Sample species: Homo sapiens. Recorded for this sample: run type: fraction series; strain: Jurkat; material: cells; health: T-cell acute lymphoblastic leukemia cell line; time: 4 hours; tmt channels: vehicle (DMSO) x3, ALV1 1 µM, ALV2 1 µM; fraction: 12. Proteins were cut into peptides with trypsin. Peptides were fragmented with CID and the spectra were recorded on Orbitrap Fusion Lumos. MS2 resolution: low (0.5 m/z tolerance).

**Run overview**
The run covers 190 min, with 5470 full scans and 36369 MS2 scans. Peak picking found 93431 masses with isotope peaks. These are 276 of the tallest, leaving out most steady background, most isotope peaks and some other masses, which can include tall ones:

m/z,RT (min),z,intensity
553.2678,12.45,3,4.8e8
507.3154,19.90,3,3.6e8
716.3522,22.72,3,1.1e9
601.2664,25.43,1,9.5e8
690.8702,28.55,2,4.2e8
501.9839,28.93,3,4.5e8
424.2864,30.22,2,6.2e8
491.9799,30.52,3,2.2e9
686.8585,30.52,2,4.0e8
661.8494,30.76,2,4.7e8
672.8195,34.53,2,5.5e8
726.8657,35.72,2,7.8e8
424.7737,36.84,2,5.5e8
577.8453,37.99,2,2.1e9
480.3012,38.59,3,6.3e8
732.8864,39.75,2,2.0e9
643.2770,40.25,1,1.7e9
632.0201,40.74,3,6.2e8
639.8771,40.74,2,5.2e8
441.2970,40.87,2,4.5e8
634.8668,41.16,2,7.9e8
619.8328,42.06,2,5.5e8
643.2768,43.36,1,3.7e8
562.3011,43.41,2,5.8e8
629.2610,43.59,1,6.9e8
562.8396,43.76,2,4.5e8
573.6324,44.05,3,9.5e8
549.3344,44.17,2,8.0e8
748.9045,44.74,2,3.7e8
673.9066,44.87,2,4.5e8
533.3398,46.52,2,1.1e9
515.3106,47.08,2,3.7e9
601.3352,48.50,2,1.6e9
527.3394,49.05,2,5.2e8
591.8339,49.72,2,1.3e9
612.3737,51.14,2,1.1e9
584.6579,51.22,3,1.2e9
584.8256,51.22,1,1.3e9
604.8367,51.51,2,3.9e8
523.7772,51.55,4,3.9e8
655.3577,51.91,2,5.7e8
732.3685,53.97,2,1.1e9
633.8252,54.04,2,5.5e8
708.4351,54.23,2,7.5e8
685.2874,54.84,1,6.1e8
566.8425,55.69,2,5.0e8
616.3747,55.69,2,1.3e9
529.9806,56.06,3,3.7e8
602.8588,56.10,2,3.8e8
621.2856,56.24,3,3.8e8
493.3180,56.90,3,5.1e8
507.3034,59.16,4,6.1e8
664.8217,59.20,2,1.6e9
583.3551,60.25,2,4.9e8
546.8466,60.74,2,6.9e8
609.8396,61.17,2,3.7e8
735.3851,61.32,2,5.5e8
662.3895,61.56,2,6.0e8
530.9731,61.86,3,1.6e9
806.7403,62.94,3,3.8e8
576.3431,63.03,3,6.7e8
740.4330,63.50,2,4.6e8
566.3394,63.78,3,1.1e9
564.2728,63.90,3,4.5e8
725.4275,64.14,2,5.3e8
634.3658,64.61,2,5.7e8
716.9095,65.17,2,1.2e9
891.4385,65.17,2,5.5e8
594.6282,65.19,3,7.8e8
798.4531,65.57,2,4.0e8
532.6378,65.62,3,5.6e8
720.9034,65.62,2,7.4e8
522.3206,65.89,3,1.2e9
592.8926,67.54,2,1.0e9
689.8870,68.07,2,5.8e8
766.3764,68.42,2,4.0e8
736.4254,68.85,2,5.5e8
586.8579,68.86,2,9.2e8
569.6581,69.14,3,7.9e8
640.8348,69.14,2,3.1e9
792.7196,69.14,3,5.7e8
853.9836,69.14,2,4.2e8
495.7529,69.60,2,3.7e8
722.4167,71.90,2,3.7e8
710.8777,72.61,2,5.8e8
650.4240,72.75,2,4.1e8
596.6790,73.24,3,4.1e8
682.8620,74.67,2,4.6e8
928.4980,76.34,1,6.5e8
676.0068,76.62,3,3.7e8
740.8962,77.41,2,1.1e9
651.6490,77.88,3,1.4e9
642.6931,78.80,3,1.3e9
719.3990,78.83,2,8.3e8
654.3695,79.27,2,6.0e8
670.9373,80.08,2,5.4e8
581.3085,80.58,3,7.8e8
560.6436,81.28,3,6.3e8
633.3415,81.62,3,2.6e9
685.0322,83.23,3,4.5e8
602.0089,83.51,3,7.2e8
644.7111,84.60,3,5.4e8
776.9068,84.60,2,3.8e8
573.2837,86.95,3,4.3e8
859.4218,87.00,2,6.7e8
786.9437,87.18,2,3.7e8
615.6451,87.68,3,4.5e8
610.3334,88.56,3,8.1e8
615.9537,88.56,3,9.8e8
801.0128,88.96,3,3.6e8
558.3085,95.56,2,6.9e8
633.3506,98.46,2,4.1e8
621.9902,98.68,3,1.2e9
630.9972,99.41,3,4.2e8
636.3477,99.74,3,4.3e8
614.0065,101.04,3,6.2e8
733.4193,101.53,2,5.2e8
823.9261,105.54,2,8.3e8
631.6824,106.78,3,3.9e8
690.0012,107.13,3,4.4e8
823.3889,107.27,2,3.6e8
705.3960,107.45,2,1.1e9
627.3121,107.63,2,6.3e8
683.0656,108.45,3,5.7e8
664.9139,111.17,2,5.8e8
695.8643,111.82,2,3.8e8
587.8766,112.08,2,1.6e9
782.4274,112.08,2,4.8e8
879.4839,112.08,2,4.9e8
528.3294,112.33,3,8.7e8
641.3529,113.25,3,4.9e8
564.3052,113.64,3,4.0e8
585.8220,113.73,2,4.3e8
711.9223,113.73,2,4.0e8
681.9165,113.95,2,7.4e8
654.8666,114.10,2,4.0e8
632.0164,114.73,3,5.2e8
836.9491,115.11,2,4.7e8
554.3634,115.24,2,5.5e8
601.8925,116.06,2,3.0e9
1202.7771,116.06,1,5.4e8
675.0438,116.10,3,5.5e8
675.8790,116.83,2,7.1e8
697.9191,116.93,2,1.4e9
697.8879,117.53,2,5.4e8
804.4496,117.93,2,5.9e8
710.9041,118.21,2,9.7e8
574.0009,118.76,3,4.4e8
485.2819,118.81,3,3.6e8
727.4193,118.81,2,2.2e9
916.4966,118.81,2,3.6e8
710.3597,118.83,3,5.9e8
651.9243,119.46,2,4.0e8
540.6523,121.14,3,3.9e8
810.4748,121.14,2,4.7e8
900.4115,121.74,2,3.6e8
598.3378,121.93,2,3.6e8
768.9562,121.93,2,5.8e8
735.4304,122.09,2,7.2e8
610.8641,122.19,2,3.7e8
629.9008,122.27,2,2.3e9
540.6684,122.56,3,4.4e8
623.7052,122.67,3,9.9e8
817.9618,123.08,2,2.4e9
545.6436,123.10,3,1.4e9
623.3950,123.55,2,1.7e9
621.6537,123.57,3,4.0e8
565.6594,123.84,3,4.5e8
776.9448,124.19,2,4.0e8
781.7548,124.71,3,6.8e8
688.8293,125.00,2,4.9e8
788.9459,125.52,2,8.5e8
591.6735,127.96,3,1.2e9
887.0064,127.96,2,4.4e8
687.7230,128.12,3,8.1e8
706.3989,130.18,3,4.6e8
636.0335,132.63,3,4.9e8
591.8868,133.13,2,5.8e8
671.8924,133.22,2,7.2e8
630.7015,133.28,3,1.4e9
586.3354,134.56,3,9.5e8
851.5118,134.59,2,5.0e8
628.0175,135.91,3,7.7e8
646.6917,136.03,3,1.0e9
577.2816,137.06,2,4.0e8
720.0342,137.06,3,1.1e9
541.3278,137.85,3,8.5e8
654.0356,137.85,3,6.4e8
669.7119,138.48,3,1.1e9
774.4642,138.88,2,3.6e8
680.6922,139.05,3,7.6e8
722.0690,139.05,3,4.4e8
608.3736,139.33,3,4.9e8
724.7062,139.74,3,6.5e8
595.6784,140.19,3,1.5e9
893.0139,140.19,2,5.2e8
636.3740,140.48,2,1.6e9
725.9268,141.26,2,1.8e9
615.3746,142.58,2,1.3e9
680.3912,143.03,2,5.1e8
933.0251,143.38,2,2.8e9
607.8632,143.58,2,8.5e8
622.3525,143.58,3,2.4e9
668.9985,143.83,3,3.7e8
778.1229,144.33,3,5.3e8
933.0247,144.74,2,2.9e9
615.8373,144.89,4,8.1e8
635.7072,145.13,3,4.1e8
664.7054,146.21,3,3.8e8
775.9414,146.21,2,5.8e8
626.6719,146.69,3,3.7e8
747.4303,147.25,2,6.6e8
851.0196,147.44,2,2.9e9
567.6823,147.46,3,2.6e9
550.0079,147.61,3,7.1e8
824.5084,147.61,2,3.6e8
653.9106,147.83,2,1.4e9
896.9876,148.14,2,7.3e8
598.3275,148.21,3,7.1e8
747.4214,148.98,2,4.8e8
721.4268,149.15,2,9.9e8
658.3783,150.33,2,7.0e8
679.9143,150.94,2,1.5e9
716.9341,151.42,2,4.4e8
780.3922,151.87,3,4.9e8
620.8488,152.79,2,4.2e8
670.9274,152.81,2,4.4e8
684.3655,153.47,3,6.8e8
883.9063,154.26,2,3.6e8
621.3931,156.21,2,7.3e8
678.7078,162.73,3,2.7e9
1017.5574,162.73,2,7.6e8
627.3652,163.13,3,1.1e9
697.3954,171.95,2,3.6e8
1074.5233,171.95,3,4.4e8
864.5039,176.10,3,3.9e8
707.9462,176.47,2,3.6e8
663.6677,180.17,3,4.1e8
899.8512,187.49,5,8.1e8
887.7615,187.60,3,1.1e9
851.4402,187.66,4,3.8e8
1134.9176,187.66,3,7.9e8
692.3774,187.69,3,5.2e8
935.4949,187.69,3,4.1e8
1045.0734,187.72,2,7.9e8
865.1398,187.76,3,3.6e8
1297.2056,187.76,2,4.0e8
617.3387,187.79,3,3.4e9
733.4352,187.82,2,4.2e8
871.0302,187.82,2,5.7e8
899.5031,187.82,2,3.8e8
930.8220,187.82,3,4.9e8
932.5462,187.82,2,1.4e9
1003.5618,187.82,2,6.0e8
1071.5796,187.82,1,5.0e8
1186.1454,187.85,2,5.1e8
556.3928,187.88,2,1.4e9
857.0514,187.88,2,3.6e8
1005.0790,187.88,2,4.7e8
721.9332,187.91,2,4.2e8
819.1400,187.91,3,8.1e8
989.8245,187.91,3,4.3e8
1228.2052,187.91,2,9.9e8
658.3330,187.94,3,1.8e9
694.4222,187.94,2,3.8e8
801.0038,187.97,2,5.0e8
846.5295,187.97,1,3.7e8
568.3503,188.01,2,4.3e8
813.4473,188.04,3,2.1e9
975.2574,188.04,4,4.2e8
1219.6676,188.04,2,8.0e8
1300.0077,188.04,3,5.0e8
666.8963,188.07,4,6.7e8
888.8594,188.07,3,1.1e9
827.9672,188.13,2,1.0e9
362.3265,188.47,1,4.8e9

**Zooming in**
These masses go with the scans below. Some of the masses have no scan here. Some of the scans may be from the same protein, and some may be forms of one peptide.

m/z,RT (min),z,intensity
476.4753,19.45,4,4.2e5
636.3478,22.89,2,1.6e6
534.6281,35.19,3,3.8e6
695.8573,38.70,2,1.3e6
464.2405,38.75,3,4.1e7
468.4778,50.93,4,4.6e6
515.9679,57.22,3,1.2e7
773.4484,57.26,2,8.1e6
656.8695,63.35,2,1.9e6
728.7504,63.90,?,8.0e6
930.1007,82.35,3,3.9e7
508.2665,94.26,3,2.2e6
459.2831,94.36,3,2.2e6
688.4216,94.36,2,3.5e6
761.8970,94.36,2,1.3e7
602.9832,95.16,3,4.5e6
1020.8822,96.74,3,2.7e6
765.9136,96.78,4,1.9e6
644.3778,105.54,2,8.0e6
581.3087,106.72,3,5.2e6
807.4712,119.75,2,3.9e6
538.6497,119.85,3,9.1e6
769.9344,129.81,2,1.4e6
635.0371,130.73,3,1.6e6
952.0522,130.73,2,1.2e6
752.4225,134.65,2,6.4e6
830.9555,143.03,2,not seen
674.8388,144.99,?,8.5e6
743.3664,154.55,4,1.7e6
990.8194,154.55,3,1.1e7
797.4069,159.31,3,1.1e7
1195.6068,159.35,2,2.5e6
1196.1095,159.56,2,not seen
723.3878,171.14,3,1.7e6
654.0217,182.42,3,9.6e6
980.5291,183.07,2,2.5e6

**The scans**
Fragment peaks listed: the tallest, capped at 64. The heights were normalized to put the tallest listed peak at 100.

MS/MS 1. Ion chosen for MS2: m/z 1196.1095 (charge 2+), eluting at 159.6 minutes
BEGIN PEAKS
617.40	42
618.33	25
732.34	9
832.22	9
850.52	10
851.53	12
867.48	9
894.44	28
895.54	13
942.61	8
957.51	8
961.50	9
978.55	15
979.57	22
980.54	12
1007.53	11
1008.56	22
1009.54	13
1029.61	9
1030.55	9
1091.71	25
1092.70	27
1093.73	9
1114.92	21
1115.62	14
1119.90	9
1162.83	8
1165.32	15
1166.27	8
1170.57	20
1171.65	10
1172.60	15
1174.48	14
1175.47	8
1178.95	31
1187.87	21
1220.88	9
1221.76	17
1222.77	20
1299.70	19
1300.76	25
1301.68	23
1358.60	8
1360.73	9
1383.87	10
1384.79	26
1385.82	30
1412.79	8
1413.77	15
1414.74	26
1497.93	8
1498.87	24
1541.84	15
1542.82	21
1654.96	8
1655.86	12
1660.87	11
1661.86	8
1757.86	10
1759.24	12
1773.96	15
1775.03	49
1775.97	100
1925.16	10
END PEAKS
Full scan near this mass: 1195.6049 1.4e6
Top candidate: (tmt)-TNGDNYLYEIQLSSITSSR with an M+1 precursor (speculative) or (tmt)-TNGDNYLYEIQ(deam)LSSITSSR (speculative) or (tmt)-TN(deam)GDNYLYEIQLSSITSSR (speculative)
Assignments, taking the likeliest candidate: 617.40 b4+, 850.52 y8+, 894.44 b6+, 895.54 b6+ 13C, 978.55 y9+, 979.57 a7+, 1007.53 b7+, 1091.71 y10+, 1170.57 b8+, 1171.65 b8+ 13C, 1299.70 b9+, 1383.87 y12+, 1384.79 a10+, 1412.79 b10+, 1773.96 y15+

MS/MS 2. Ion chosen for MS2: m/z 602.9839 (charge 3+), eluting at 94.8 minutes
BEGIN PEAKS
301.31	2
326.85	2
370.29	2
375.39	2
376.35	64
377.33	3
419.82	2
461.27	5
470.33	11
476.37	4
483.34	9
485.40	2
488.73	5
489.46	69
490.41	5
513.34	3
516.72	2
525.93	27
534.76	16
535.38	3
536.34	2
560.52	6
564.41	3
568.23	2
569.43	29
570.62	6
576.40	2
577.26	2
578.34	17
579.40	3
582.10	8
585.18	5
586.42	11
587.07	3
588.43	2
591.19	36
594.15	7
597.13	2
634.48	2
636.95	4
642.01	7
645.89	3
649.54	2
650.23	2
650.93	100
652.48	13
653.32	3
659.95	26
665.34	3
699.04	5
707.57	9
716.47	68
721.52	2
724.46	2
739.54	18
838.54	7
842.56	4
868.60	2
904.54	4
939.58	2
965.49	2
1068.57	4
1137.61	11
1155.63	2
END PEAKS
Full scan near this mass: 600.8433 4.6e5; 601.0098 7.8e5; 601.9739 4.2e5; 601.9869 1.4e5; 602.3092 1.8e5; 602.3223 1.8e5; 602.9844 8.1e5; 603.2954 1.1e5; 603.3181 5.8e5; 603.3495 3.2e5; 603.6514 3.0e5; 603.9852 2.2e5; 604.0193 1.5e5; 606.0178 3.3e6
Top candidate: (tmt)-EFM(ox)ANTESYLK(tmt) (firm)
Assignments: 370.29 y4++, 376.35 y1+, 377.33 y1+ 13C, 419.82 b5++, 461.27 b6-H2O++, 470.33 b6++, 485.40 y6++, 489.46 y2+, 490.41 y2+ 13C, 525.93 b7-H2O++, 534.76 b7++, 569.43 b8-H2O++ or y8-NH3++, 634.48 y3-H2O+, 650.93 b9-H2O++, 652.48 y3+, 659.95 b9++, 707.57 b10-H2O++, 716.47 b10++, 721.52 y4-H2O+, 724.46 b4+, 739.54 y4+, 838.54 b5+, 868.60 y5+, 939.58 b6+, 1068.57 b7+, 1137.61 b8-H2O+, 1155.63 b8+

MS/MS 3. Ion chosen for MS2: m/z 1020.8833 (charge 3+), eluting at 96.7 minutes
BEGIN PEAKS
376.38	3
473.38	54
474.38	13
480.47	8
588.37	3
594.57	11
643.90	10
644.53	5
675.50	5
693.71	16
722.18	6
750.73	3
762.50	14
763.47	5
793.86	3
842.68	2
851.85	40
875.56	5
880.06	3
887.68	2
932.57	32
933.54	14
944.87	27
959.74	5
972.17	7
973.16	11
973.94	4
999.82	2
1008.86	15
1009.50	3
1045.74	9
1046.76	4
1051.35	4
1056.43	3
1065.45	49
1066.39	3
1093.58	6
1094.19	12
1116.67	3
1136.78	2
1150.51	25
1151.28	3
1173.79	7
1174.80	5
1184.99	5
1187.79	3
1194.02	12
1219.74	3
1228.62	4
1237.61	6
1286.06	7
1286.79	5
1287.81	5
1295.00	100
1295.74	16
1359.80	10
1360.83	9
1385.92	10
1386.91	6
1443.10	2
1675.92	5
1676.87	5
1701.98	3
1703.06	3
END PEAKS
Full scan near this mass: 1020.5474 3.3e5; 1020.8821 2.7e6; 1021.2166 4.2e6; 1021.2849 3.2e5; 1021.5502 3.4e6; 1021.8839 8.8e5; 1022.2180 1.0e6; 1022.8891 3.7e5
Top candidate: (tmt)-QK(tmt)EDVEVVGGSDGEGAIGLSSDPK(tmt) (firm)
Assignments: 376.38 y1+, 473.38 y2+, 474.38 y2+ 13C, 480.47 b4++, 588.37 y3+, 594.57 b6++, 643.90 b7++, 675.50 y4+, 693.71 b8++, 722.18 b9++, 750.73 b10++, 762.50 y5+, 763.47 y5+ 13C, 842.68 b12-H2O++, 851.85 b12++, 875.56 y6+, 880.06 b13++, 932.57 y7+, 933.54 y7+ 13C, 944.87 b14++, 959.74 b4+, 973.16 b15++, 1008.86 b16++, 1045.74 y8+, 1046.76 y8+ 13C, 1065.45 b17++, 1093.58 b18++, 1116.67 y9+, 1150.51 b19++, 1187.79 b6+, 1194.02 b20++, 1286.79 b7+, 1287.81 b7+ 13C, 1295.00 b22++, 1359.80 y12+, 1360.83 y12+ 13C, 1385.92 b8+, 1386.91 b8+ 13C, 1675.92 y16+, 1676.87 y16+ 13C, 1701.98 b12+, 1703.06 b12+ 13C

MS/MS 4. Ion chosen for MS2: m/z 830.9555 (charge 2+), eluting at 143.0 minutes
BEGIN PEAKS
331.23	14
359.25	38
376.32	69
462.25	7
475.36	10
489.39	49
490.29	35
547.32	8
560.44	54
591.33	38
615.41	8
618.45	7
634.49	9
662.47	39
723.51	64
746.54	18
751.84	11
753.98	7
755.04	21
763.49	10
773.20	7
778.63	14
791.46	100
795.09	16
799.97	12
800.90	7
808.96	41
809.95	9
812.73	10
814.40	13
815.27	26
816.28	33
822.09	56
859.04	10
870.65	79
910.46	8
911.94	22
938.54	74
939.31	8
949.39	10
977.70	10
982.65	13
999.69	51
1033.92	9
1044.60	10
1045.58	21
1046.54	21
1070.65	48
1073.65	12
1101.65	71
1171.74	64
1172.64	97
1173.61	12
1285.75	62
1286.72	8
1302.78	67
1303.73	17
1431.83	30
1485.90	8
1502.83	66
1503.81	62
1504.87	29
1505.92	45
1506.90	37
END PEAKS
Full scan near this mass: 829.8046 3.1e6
Top candidate: (tmt)-EMTAEFYALK(tmt) (firm)
Assignments: 331.23 a1+, 359.25 b1+, 376.32 y1+, 462.25 a2+, 489.39 y2+, 560.44 y3+, 591.33 b3+, 634.49 a4+, 662.47 b4+, 723.51 y4+, 763.49 a5+, 791.46 b5+, 822.09 prec-H2O++, 870.65 y5+, 910.46 a6+, 938.54 b6+, 982.65 y6-NH3+, 999.69 y6+, 1070.65 y7+, 1101.65 b7+, 1171.74 y8+, 1172.64 b8+, 1173.61 b8+ 13C, 1285.75 b9+, 1286.72 b9+ 13C, 1302.78 y9+, 1303.73 y9+ 13C

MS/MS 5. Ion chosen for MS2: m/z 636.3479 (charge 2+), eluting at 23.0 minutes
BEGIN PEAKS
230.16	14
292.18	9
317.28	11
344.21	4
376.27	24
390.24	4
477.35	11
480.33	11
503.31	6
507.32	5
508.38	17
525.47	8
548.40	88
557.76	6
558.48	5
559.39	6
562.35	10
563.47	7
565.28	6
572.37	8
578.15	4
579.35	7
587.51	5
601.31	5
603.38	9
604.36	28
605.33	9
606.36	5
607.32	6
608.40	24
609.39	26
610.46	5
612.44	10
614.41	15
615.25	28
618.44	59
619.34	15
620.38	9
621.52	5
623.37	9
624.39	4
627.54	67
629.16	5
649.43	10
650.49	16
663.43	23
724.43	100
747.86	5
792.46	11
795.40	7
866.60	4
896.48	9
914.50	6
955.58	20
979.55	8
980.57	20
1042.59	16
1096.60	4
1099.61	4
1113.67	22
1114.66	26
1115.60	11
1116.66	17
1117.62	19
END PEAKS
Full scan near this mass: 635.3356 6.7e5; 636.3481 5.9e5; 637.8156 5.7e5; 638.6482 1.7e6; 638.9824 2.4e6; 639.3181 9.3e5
Top candidate: (tmt)-SYEDATK(tmt) (firm)
Assignments: 317.28 b1+, 376.27 y1+, 477.35 y2+, 480.33 b2+, 548.40 y3+, 609.39 b3+, 610.46 b3+ 13C, 627.54 prec-H2O++, 663.43 y4+, 724.43 b4+, 792.46 y5+, 795.40 b5+, 896.48 b6+, 955.58 y6+

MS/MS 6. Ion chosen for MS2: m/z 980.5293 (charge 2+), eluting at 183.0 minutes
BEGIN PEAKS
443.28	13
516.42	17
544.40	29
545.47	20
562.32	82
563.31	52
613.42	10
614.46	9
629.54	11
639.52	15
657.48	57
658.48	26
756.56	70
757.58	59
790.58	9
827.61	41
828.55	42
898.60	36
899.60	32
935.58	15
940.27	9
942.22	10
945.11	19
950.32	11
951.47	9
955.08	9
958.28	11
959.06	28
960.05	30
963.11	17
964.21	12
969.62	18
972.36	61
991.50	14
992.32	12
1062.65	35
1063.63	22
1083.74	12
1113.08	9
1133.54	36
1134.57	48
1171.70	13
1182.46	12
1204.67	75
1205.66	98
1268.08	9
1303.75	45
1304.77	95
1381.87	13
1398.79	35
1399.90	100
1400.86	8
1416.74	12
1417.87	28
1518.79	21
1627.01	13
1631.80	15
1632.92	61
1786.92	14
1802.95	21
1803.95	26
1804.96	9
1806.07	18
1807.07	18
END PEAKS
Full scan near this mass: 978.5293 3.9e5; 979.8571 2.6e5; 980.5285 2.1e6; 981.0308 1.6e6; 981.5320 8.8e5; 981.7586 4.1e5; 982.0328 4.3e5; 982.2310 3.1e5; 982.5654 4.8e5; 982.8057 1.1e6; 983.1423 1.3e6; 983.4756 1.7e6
Top candidate: (tmt)-VNTLVAAANSLDNLC(cam)R (firm)
Assignments: 443.28 b2+, 516.42 a3+, 544.40 b3+, 562.32 y4+, 629.54 a4+, 639.52 b4-H2O+, 657.48 b4+, 658.48 b4+ 13C, 756.56 b5+, 790.58 y6+, 827.61 b6+, 898.60 b7+, 969.62 b8+, 991.50 y8+, 1062.65 y9+, 1063.63 y9+ 13C, 1083.74 b9+, 1133.54 y10+, 1204.67 y11+, 1303.75 y12+, 1381.87 b12-NH3+, 1398.79 b12+, 1416.74 y13+, 1631.80 y15+

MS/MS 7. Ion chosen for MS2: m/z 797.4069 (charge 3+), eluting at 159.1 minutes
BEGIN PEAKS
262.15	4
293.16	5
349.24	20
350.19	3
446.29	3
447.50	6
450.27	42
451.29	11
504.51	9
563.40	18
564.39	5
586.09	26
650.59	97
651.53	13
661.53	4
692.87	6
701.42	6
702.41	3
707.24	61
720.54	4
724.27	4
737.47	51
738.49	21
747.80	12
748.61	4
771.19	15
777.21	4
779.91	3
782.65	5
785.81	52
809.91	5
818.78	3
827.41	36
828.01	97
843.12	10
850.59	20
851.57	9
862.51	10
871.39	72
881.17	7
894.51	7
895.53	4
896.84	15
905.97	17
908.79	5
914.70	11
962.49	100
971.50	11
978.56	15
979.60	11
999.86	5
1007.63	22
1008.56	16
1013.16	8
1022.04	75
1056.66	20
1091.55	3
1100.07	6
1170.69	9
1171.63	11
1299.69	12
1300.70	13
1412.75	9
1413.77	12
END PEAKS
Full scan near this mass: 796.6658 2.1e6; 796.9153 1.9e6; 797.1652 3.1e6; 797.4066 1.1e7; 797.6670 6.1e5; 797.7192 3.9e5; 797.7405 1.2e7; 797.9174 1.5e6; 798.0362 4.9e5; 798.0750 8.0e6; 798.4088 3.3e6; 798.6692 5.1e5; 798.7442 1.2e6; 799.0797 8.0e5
Top candidate: (tmt)-TNGDNYLYEIQLSSITSSR (firm)
Assignments: 262.15 y2+, 349.24 y3+, 350.19 y3+ 13C, 450.27 y4+, 451.29 y4+ 13C, 504.51 b7++, 563.40 y5+, 564.39 y5+ 13C, 586.09 b8++, 650.59 b9++, 707.24 b10++, 737.47 y7+, 738.49 y7+ 13C, 771.19 b11++, 827.41 b12++, 850.59 y8+, 851.57 y8+ 13C, 871.39 b13++, 894.51 b6+, 895.53 b6+ 13C, 914.70 b14++, 978.56 y9+, 1007.63 b7+, 1008.56 b7+ 13C, 1091.55 y10+, 1170.69 b8+, 1299.69 b9+, 1412.75 b10+

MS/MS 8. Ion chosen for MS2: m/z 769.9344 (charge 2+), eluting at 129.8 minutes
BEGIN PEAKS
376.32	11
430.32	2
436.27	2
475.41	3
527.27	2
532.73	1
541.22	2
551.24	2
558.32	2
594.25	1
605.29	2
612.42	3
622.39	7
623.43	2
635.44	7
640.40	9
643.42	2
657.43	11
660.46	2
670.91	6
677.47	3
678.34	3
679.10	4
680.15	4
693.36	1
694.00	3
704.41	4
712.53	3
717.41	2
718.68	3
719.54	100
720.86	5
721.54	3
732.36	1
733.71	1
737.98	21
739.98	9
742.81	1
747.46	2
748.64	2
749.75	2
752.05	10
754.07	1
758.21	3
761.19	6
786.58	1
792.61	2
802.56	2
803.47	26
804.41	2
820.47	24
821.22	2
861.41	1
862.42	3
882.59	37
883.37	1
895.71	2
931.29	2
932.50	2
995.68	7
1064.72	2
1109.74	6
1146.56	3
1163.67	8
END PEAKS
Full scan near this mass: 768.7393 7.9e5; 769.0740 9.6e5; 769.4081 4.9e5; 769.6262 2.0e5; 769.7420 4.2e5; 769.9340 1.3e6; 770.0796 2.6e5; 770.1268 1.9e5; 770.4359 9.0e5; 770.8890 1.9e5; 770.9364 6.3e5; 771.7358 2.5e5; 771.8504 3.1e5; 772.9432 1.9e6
Top candidate: VVAC(cam)NLYPFVK(tmt) (firm)
Assignments: 376.32 y1+, 475.41 y2+, 622.39 y3+, 623.43 y3+ 13C, 635.44 y8++, 640.40 b6-NH3+, 657.43 b6+, 670.91 y9++, 719.54 y4+, 802.56 b7-H2O+, 803.47 b7-NH3+, 804.41 b7-NH3+ 13C, 820.47 b7+, 882.59 y5+, 995.68 y6+, 1064.72 b9+, 1109.74 y7+, 1146.56 b10-NH3+, 1163.67 b10+

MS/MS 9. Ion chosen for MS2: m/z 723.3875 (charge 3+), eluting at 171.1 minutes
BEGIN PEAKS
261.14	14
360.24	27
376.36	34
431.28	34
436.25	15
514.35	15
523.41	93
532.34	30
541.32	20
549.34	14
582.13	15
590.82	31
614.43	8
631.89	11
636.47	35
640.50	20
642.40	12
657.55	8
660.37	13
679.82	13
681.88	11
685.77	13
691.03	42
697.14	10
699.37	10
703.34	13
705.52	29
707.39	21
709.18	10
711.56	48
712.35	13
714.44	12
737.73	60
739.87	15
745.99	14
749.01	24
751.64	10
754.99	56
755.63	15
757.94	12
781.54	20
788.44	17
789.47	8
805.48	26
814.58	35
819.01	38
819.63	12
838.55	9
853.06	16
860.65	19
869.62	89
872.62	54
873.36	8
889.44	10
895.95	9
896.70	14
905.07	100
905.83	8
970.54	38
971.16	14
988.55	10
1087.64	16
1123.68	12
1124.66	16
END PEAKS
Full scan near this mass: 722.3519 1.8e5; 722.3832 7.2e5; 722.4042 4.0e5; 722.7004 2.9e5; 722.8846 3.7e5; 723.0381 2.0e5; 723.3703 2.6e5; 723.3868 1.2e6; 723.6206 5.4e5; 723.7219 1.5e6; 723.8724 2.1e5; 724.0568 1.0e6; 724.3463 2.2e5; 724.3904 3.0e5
Top candidate: (ac)-AFVATQGATVVDQTTLM(ox)K(tmt) (firm)
Assignments: 261.14 b2+, 360.24 b3+, 376.36 y1+, 431.28 b4+, 436.25 b9-H2O++, 514.35 b5-H2O+, 523.41 y2+, 532.34 b5+, 541.32 y7++, 590.82 y8++, 636.47 y3+, 640.50 y9++, 642.40 b6-H2O+, 660.37 b6+, 691.03 y10++, 699.37 b7-H2O+, 707.39 b14-H2O++, 754.99 y12++, 757.94 b15-H2O++, 788.44 b8+, 789.47 b8+ 13C, 814.58 b16-H2O++, 819.01 y13++, 838.55 y5+, 860.65 y14-H2O++, 869.62 y14++, 889.44 b9+, 905.07 y15++, 970.54 b10-H2O+, 988.55 b10+, 1087.64 b11+

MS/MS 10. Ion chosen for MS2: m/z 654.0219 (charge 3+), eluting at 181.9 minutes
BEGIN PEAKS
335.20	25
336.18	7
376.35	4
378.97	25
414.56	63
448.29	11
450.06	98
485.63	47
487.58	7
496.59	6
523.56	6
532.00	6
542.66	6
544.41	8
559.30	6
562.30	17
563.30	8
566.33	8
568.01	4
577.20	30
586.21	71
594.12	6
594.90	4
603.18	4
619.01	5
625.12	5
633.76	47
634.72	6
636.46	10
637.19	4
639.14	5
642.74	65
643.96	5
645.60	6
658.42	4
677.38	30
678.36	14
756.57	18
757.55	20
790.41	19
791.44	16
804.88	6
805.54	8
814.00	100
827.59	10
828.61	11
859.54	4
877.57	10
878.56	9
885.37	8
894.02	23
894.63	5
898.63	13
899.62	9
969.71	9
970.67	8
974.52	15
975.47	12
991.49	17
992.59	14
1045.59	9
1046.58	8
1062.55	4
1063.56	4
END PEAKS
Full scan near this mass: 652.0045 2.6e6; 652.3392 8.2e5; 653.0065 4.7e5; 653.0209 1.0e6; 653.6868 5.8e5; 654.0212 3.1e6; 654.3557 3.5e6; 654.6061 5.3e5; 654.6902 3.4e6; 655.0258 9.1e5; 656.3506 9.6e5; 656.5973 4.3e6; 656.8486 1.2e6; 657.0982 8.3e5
The same neutral mass as scan 6, at another charge. The peaks in common include that scan's b5+, b6+, b7+, b8+, y4+, y6+, y8+ and y9+.
Top candidate: (tmt)-VNTLVAAANSLDNLC(cam)R (firm)
Assignments: 335.20 y2+, 378.97 b5++, 414.56 b6++, 448.29 y3+, 450.06 b7++, 485.63 b8++, 532.00 y9++, 544.41 b3+, 562.30 y4+, 563.30 y4+ 13C, 577.20 b10-H2O++, 586.21 b10++, 633.76 b11-H2O++, 642.74 b11++, 677.38 y5+, 678.36 y5+ 13C, 756.57 b5+, 790.41 y6+, 827.59 b6+, 859.54 y7-H2O+, 877.57 y7+, 898.63 b7+, 899.62 b7+ 13C, 969.71 b8+, 974.52 y8-NH3+, 975.47 y8-NH3+ 13C, 991.49 y8+, 1062.55 y9+

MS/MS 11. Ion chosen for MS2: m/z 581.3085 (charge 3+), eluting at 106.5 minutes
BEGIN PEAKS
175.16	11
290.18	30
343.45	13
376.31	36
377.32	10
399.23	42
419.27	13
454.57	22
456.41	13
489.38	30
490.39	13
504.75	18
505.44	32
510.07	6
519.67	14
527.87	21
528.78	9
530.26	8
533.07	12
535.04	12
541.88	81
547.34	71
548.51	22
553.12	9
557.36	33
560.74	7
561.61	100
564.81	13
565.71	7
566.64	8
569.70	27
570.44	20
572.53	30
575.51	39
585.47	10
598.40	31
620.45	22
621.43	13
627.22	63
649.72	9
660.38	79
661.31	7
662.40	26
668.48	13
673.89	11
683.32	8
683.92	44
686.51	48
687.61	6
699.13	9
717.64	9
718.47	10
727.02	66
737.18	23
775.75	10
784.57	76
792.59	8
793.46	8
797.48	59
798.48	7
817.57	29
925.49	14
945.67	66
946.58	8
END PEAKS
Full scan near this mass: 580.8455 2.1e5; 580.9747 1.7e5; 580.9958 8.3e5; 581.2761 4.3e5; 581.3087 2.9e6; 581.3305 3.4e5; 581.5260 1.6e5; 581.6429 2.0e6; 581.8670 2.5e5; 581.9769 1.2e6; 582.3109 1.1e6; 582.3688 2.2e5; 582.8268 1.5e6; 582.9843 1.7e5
Top candidate: (tmt)-LLETMQHLQEDR (firm)
Assignments: 175.16 y1+, 290.18 y2+, 343.45 b1+, 399.23 y6++, 419.27 y3+, 456.41 b2+, 530.26 y4-NH3+, 533.07 b7-H2O++, 541.88 b7++, 547.34 y4+, 548.51 y4+ 13C, 575.51 prec-H2O+++, 585.47 b3+, 598.40 b8++, 660.38 y5+, 661.31 y5+ 13C, 662.40 b9++, 668.48 b4-H2O+, 686.51 b4+, 687.61 b4+ 13C, 727.02 b10++, 784.57 b11++, 797.48 y6+, 798.48 y6+ 13C, 817.57 b5+, 925.49 y7+, 945.67 b6+, 946.58 b6+ 13C

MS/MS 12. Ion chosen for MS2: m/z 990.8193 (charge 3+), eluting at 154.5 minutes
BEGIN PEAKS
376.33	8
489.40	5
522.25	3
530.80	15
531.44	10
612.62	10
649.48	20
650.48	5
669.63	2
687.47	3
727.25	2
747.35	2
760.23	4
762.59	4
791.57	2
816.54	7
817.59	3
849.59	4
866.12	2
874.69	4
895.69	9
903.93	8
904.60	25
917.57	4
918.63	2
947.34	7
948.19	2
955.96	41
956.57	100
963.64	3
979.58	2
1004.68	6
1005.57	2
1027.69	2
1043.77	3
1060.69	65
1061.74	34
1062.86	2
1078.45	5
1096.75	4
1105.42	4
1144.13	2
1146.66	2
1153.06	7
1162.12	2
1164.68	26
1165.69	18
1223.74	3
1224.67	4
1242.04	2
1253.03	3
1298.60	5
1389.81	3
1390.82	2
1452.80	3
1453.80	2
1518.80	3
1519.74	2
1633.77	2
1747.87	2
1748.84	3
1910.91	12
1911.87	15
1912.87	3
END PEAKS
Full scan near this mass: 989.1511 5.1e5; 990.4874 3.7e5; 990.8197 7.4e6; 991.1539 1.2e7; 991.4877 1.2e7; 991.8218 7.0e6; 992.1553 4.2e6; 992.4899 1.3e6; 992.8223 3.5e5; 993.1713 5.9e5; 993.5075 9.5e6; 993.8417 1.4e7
Top candidate: (tmt)-LC(cam)LAETSC(cam)PQEDNYPNSLC(cam)IK(tmt) (firm)
Assignments: 376.33 y1+, 489.40 y2+, 530.80 y7++, 612.62 y8++, 649.48 y3+, 650.48 y3+ 13C, 687.47 b4+, 762.59 y4+, 791.57 y11++, 816.54 b5+, 849.59 y5+, 874.69 b13++, 895.69 y13-NH3++, 903.93 y13++, 917.57 b6+, 918.63 b6+ 13C, 955.96 b14++, 963.64 y6+, 1027.69 y15++, 1060.69 y7+, 1146.66 b8-H2O+, 1164.68 b8+, 1165.69 b8+ 13C, 1223.74 y8+, 1389.81 b10+, 1390.82 b10+ 13C, 1452.80 y10+, 1453.80 y10+ 13C, 1518.80 b11+, 1519.74 b11+ 13C, 1633.77 b12+, 1747.87 b13+, 1748.84 b13+ 13C, 1910.91 b14+, 1911.87 b14+ 13C

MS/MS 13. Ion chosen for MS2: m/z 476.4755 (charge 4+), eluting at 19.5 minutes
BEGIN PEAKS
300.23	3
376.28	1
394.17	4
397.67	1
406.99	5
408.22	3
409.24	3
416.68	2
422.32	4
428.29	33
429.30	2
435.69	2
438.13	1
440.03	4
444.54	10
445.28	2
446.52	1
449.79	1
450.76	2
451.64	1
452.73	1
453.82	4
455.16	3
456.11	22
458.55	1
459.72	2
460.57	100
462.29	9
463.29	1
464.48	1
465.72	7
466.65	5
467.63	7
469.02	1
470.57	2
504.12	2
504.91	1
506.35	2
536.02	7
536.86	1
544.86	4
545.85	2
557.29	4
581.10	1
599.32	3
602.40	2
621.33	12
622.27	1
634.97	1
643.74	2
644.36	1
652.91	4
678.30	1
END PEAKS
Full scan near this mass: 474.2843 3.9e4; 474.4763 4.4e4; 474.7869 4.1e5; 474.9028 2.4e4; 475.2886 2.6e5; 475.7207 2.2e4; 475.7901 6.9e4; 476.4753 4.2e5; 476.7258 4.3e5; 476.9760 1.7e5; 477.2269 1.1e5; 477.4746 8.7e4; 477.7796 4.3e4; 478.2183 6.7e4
Top candidate: (tmt)-M(ox)EDGHQM(ox)LTHWTR (firm)
Assignments: 428.29 y10+++, 462.29 y3+, 463.29 y3+ 13C, 544.86 y8++, 599.32 y4+, 621.33 b3+, 622.27 b3+ 13C, 652.91 b9++

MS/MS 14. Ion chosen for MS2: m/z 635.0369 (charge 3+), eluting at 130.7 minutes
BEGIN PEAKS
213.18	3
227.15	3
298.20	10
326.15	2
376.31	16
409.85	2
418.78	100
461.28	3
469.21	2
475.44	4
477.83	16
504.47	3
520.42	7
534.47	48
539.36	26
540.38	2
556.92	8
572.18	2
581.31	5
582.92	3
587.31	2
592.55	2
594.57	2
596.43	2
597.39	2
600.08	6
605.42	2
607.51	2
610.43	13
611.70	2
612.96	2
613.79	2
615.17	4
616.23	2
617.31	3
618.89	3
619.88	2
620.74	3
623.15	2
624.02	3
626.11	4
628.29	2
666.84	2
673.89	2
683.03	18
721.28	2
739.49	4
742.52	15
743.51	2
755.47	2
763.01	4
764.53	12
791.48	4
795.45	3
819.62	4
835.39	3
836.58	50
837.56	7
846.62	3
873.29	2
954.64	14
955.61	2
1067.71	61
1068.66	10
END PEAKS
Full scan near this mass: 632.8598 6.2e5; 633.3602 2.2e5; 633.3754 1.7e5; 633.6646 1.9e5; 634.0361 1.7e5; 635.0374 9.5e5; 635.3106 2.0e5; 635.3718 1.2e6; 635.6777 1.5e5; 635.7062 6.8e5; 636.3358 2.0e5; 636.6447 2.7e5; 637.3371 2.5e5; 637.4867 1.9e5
Top candidate: (tmt)-TIIANPDIPEAYK(tmt) (firm)
Assignments: 376.31 y1+, 418.78 y5++, 475.44 y6++, 477.83 b7++, 534.47 b8++, 539.36 y2+, 540.38 y2+ 13C, 581.31 y8++, 582.92 b9++, 610.43 y3+, 683.03 b11++, 739.49 y4+, 742.52 b5+, 743.51 b5+ 13C, 764.53 b12++, 836.58 y5+, 837.56 y5+ 13C, 954.64 b7+, 955.61 b7+ 13C, 1067.71 b8+, 1068.66 b8+ 13C

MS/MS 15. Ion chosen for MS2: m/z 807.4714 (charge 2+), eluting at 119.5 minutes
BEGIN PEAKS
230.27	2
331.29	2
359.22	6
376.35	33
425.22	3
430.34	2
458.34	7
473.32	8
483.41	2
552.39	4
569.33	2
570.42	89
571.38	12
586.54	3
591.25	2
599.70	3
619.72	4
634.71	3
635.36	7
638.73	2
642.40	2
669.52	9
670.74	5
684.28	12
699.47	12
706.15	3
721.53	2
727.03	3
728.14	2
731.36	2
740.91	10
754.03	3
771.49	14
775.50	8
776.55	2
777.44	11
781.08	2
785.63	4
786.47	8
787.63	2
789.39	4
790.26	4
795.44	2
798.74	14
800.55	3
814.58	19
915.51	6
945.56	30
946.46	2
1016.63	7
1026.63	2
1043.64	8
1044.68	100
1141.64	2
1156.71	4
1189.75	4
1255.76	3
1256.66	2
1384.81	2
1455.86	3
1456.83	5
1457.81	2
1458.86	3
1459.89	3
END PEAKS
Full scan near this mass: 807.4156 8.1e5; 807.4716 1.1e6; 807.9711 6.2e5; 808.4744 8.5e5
Top candidate: (tmt)-EVLQDMVPPK(tmt) (firm)
Assignments: 331.29 a1+, 359.22 b1+, 376.35 y1+, 430.34 a2+, 458.34 b2+, 473.32 y2+, 552.39 y3-H2O+, 570.42 y3+, 571.38 b3+, 669.52 y4+, 699.47 b4+, 786.47 a5+, 798.74 prec-H2O++, 800.55 y5+, 814.58 b5+, 915.51 y6+, 945.56 b6+, 946.46 b6+ 13C, 1016.63 a7+, 1043.64 y7+, 1044.68 b7+, 1141.64 b8+, 1156.71 y8+, 1255.76 y9+, 1256.66 y9+ 13C

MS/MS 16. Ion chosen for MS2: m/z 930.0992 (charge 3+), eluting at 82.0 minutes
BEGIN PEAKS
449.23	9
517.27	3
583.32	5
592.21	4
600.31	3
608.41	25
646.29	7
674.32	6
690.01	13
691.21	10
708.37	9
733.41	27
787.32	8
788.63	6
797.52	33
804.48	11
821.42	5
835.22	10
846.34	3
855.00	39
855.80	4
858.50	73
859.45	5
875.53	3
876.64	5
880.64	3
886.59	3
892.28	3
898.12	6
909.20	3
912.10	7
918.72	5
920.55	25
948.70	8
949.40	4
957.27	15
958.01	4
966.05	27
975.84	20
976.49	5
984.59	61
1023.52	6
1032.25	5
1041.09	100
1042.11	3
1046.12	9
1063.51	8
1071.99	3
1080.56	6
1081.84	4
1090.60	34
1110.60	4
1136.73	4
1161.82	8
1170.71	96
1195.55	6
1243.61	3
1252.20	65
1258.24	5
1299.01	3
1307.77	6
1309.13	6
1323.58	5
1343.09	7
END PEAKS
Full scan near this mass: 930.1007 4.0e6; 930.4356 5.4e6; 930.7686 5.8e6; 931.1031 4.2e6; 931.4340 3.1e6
Top candidate: NGNYC(cam)VLQMDQSYK(tmt)PDENEVR (firm)
Assignments: 449.23 b4+, 517.27 y4+, 592.21 b5-NH3+, 608.41 y8++ or y13-H2O+++, 646.29 y5+, 690.01 y9++, 708.37 b6+, 733.41 y10++, 797.52 y11++, 804.48 b7-NH3+, 821.42 b7+, 835.22 y18+++, 855.00 y12++, 858.50 y7+, 859.45 y7+ 13C, 920.55 y13++, 949.40 b8+, 957.27 b14-H2O++, 966.05 b14++, 975.84 y14-H2O++ or y14-NH3++, 984.59 y14++, 1041.09 y15++, 1080.56 b9+, 1090.60 y16++, 1136.73 b17++, 1170.71 y17++, 1195.55 b10+, 1252.20 y18++, 1258.24 b19++, 1307.77 b20++, 1309.13 y19++, 1323.58 b11+

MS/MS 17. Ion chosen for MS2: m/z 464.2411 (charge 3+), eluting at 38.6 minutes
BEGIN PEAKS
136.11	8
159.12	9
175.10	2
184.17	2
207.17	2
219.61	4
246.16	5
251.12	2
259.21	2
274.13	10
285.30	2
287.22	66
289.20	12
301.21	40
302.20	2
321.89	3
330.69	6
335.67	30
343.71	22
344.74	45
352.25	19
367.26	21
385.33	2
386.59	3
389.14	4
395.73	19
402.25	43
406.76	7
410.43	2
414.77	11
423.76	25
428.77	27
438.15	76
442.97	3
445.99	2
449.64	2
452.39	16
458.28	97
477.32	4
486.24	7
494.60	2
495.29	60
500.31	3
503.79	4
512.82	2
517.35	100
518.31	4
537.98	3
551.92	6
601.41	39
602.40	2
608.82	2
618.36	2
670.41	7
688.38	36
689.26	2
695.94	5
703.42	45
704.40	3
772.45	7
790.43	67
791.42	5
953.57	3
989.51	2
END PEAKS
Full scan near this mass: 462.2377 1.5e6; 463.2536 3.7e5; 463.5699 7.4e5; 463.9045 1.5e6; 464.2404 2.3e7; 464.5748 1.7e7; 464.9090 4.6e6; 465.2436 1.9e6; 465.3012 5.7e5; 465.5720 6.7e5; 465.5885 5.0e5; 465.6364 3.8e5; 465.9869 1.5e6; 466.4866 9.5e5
Top candidate: (tmt)-HAYSWDINR (firm)
Assignments: 136.11 imm. Y, 159.12 imm. W, 184.17 b1++, 289.20 y2+, 301.21 b3++, 335.67 b4-H2O++, 344.74 b4++, 352.25 y5++, 367.26 b1+, 385.33 y3-NH3+, 395.73 y6++, 402.25 y3+, 428.77 b5-H2O++, 458.28 prec-H2O+++, 477.32 y7++, 486.24 b6-H2O++, 495.29 b6++, 500.31 y4-NH3+, 503.79 y8-H2O++, 517.35 y4+, 518.31 y4+ 13C, 551.92 b7++, 601.41 b3+, 602.40 b3+ 13C, 608.82 b8++, 670.41 b4-H2O+, 688.38 b4+, 689.26 b4+ 13C, 703.42 y5+, 704.40 y5+ 13C, 772.45 y6-H2O+, 790.43 y6+, 791.42 y6+ 13C, 953.57 y7+, 989.51 b6+

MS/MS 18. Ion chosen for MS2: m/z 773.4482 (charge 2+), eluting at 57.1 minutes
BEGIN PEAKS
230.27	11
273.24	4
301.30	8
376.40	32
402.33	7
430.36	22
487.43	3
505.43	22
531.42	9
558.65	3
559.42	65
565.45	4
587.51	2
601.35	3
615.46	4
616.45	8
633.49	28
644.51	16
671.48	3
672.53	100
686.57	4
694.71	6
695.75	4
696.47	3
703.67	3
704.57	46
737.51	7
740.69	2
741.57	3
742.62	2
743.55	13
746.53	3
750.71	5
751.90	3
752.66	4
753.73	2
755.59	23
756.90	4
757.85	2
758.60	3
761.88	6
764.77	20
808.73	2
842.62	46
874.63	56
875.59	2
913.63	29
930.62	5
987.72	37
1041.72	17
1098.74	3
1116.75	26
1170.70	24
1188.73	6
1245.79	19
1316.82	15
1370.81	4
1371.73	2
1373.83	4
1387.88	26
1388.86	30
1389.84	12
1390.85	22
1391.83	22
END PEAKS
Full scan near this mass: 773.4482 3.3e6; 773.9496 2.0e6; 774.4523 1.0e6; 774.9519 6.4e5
Top candidate: (tmt)-AEEIVAAQEK(tmt) (firm)
Assignments: 273.24 a1+, 301.30 b1+, 376.40 y1+, 402.33 a2+, 430.36 b2+, 487.43 y2-H2O+, 505.43 y2+, 531.42 a3+, 559.42 b3+, 615.46 y3-H2O+, 616.45 y3-NH3+, 633.49 y3+, 644.51 a4+, 672.53 b4+, 686.57 y4-H2O+, 704.57 y4+, 743.55 a5+, 758.60 y5-NH3+, 764.77 prec-H2O++, 842.62 b6+, 874.63 y6+, 875.59 y6+ 13C, 913.63 b7+, 987.72 y7+, 1041.72 b8+, 1098.74 y8-H2O+, 1116.75 y8+, 1170.70 b9+, 1245.79 y9+

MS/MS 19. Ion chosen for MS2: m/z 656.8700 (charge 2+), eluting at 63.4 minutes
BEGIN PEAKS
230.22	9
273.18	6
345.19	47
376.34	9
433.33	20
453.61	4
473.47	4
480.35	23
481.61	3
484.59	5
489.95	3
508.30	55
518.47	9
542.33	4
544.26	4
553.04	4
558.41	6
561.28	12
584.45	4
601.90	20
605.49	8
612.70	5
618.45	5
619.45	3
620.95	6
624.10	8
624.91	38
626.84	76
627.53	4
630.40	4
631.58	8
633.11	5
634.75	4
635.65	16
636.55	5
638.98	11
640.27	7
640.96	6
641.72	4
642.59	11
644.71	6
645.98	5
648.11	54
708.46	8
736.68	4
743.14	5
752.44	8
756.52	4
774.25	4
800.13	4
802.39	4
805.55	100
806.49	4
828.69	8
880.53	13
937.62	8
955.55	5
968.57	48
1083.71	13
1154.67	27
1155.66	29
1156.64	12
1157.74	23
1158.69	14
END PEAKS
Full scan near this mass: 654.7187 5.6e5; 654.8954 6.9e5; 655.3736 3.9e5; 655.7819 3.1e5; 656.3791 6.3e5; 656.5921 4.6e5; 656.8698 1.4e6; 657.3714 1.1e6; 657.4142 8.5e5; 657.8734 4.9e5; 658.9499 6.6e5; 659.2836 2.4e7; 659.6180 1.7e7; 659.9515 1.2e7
Top candidate: (tmt)-DYPFQGK(tmt) (firm)
Assignments: 345.19 b1+, 376.34 y1+, 433.33 y2+, 480.35 a2+, 508.30 b2+, 561.28 y3+, 605.49 b3+, 648.11 prec-H2O++, 708.46 y4+, 752.44 b4+, 805.55 y5+, 806.49 y5+ 13C, 880.53 b5+, 937.62 b6+, 968.57 y6+

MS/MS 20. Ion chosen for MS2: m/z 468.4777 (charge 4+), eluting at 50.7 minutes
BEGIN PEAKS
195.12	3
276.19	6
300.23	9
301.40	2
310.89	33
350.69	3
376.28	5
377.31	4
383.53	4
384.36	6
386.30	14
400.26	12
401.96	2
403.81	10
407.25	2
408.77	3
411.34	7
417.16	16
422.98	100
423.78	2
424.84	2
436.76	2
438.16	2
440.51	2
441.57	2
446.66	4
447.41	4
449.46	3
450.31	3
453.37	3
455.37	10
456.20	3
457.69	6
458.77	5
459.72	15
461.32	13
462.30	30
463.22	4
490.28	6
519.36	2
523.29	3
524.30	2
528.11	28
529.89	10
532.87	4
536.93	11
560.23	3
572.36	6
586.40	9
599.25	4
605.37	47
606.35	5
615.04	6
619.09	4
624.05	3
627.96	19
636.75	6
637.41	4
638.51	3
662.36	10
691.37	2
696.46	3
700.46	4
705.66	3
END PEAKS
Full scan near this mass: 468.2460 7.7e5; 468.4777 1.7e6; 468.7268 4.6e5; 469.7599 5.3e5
Top candidate: (tmt)-MEDGHQMLTHWTR (firm)
Assignments: 276.19 y2+, 300.23 y4++, 400.26 b5++, 407.25 y6++, 422.98 y10+++, 455.37 b6-H2O++ or y11-H2O+++, 461.32 y11+++, 462.30 y3+, 463.22 y3+ 13C, 490.28 b2+, 529.89 b7++, 536.93 y8++, 586.40 b8++, 599.25 y4+, 605.37 b3+ or y9++, 627.96 b9-H2O++, 662.36 b4+, 700.46 y5+

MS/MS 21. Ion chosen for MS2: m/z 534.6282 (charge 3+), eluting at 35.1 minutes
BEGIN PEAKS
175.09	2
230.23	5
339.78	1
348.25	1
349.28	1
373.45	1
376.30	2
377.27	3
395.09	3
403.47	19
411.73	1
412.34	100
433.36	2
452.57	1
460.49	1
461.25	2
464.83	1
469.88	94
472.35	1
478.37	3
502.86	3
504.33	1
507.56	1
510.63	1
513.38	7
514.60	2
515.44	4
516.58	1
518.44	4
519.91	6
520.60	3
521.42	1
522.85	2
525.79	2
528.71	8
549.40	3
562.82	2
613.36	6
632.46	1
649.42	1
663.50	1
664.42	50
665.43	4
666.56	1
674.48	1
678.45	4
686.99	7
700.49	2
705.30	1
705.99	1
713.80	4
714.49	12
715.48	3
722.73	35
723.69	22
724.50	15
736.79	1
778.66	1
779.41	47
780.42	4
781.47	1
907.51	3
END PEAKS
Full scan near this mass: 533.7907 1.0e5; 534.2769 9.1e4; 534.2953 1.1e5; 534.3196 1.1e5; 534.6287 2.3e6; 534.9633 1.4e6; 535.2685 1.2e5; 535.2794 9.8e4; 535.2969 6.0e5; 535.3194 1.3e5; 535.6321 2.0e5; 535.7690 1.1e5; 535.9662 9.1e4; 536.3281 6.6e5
Top candidate: (tmt)-FTADDQYK(tmt)R (firm)
Assignments: 377.27 b1+, 403.47 y8-H2O+++ or y4-H2O++, 412.34 y4++, 469.88 y5++, 478.37 b2+, 515.44 y2-NH3+, 516.58 y2-NH3+ 13C, 518.44 y6-H2O++, 549.40 b3+, 613.36 y8++, 664.42 b4+, 665.43 b4+ 13C, 678.45 y3-NH3+, 714.49 b8++, 779.41 b5+, 780.42 b5+ 13C, 907.51 b6+

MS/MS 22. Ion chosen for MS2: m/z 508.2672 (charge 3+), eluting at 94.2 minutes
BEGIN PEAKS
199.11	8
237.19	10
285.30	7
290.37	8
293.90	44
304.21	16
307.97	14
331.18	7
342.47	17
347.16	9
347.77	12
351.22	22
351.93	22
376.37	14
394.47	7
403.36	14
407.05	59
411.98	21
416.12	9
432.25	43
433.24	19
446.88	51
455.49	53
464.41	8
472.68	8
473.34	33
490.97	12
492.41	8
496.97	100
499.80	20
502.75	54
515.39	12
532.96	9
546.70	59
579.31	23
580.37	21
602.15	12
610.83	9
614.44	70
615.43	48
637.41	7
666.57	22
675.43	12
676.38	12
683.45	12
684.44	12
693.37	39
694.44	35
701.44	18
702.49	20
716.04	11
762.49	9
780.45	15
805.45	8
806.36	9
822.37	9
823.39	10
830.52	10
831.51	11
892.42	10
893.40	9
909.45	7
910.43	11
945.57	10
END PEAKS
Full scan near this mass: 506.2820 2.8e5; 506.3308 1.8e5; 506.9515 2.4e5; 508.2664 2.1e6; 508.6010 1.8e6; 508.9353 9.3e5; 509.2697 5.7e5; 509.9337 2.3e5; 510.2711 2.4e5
Top candidate: (tmt)-VWVSENFQER (firm)
Assignments: 290.37 y4++, 304.21 y2+, 347.16 y5++, 407.05 b5-H2O++, 411.98 y6++, 432.25 y3+, 455.49 y7++, 515.39 b2+, 546.70 b7++, 579.31 y4+, 614.44 b3+, 683.45 b4-H2O+, 693.37 y5+, 701.44 b4+, 805.45 y6-NH3+, 822.37 y6+, 830.52 b5+, 892.42 y7-NH3+, 909.45 y7+

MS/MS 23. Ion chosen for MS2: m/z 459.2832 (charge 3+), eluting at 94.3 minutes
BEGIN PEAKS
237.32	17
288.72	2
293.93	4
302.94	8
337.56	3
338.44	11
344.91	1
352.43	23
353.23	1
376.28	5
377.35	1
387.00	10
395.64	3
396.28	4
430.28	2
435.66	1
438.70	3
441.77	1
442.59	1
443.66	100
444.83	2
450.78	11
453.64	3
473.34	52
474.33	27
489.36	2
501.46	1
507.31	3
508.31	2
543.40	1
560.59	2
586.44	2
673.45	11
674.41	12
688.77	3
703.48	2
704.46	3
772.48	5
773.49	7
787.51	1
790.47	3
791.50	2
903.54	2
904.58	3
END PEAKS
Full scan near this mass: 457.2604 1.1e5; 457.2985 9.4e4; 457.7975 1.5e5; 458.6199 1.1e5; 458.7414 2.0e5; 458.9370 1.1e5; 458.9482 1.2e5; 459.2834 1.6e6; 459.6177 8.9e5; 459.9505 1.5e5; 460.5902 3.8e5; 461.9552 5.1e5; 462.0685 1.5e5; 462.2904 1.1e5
Top candidate: (tmt)-YNPVSLPK(tmt) (firm)
Assignments: 237.32 y2++, 352.43 b4++, 376.28 y1+, 377.35 y1+ 13C, 387.00 y5++, 395.64 b5++, 443.66 b6-H2O++, 473.34 y2+, 507.31 b2+, 673.45 y4+, 772.48 y5+, 773.49 b5-NH3+, 790.47 b5+, 903.54 b6+

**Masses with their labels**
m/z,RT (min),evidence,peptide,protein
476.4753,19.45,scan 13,(tmt)-M(ox)EDGHQM(ox)LTHWTR,TRRAP
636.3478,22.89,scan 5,(tmt)-SYEDATK(tmt),RPA1
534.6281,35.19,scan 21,(tmt)-FTADDQYK(tmt)R,NBAS
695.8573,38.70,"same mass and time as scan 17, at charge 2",(tmt)-HAYSWDINR,NUP133
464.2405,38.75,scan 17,(tmt)-HAYSWDINR,NUP133
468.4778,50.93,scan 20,(tmt)-MEDGHQMLTHWTR,TRRAP
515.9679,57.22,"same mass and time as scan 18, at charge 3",(tmt)-AEEIVAAQEK(tmt),TRRAP
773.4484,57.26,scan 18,(tmt)-AEEIVAAQEK(tmt),TRRAP
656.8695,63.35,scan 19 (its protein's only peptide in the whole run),(tmt)-DYPFQGK(tmt),CTSW (rests on one peptide)
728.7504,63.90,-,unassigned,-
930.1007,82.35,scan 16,NGNYC(cam)VLQMDQSYK(tmt)PDENEVR,ATIC
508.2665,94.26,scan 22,(tmt)-VWVSENFQER,TRRAP
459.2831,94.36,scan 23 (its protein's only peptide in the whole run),(tmt)-YNPVSLPK(tmt),CYLD (rests on one peptide)
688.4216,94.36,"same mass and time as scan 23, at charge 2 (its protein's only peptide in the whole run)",(tmt)-YNPVSLPK(tmt),CYLD (rests on one peptide)
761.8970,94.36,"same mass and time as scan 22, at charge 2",(tmt)-VWVSENFQER,TRRAP
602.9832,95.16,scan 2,(tmt)-EFM(ox)ANTESYLK(tmt),GINS4
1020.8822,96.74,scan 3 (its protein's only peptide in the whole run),(tmt)-QK(tmt)EDVEVVGGSDGEGAIGLSSDPK(tmt),CDC26 (rests on one peptide)
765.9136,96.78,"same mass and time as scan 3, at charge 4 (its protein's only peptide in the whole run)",(tmt)-QK(tmt)EDVEVVGGSDGEGAIGLSSDPK(tmt),CDC26 (rests on one peptide)
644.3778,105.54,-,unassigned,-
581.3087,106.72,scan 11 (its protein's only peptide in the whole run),(tmt)-LLETMQHLQEDR,CCHCR1 (rests on one peptide)
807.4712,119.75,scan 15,(tmt)-EVLQDMVPPK(tmt),TRRAP
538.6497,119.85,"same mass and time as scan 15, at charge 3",(tmt)-EVLQDMVPPK(tmt),TRRAP
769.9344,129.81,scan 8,VVAC(cam)NLYPFVK(tmt),ATIC
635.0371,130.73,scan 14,(tmt)-TIIANPDIPEAYK(tmt),RPA1
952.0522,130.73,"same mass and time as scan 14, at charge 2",(tmt)-TIIANPDIPEAYK(tmt),RPA1
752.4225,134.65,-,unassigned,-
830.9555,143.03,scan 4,(tmt)-EMTAEFYALK(tmt),TRRAP
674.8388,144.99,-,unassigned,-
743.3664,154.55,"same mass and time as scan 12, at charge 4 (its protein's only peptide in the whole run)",(tmt)-LC(cam)LAETSC(cam)PQEDNYPNSLC(cam)IK(tmt),PIAS2 (rests on one peptide)
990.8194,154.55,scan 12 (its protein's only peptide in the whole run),(tmt)-LC(cam)LAETSC(cam)PQEDNYPNSLC(cam)IK(tmt),PIAS2 (rests on one peptide)
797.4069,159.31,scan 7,(tmt)-TNGDNYLYEIQLSSITSSR,IGF2R
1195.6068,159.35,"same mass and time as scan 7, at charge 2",(tmt)-TNGDNYLYEIQLSSITSSR,IGF2R
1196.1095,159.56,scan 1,(tmt)-TNGDNYLYEIQLSSITSSR with an M+1 precursor (uncertain),IGF2R
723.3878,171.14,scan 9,(ac)-AFVATQGATVVDQTTLM(ox)K(tmt),TRRAP
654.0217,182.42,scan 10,(tmt)-VNTLVAAANSLDNLC(cam)R,TRRAP
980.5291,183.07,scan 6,(tmt)-VNTLVAAANSLDNLC(cam)R,TRRAP

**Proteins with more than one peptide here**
- Scans 4, 6, 9, 10, 13, 15, 18, 20 and 22: 7 peptides of Transformation/transcription domain-associated protein (TRRAP, Q9Y4A5). These scans cover residues 2-19, 1227-1236, 1284-1293, 1670-1679, 1935-1947, 3116-3125 and 3835-3850 of its 3859 residues.
- Scans 5 and 14: 2 peptides of Replication protein A 70 kDa DNA-binding subunit (RPA1, P27694). These scans cover residues 325-331 and 398-410 of its 616 residues.
- Scans 8 and 16: 2 peptides of Bifunctional purine biosynthesis protein ATIC (ATIC, P31939). These scans cover residues 98-108 and 359-379 of its 592 residues.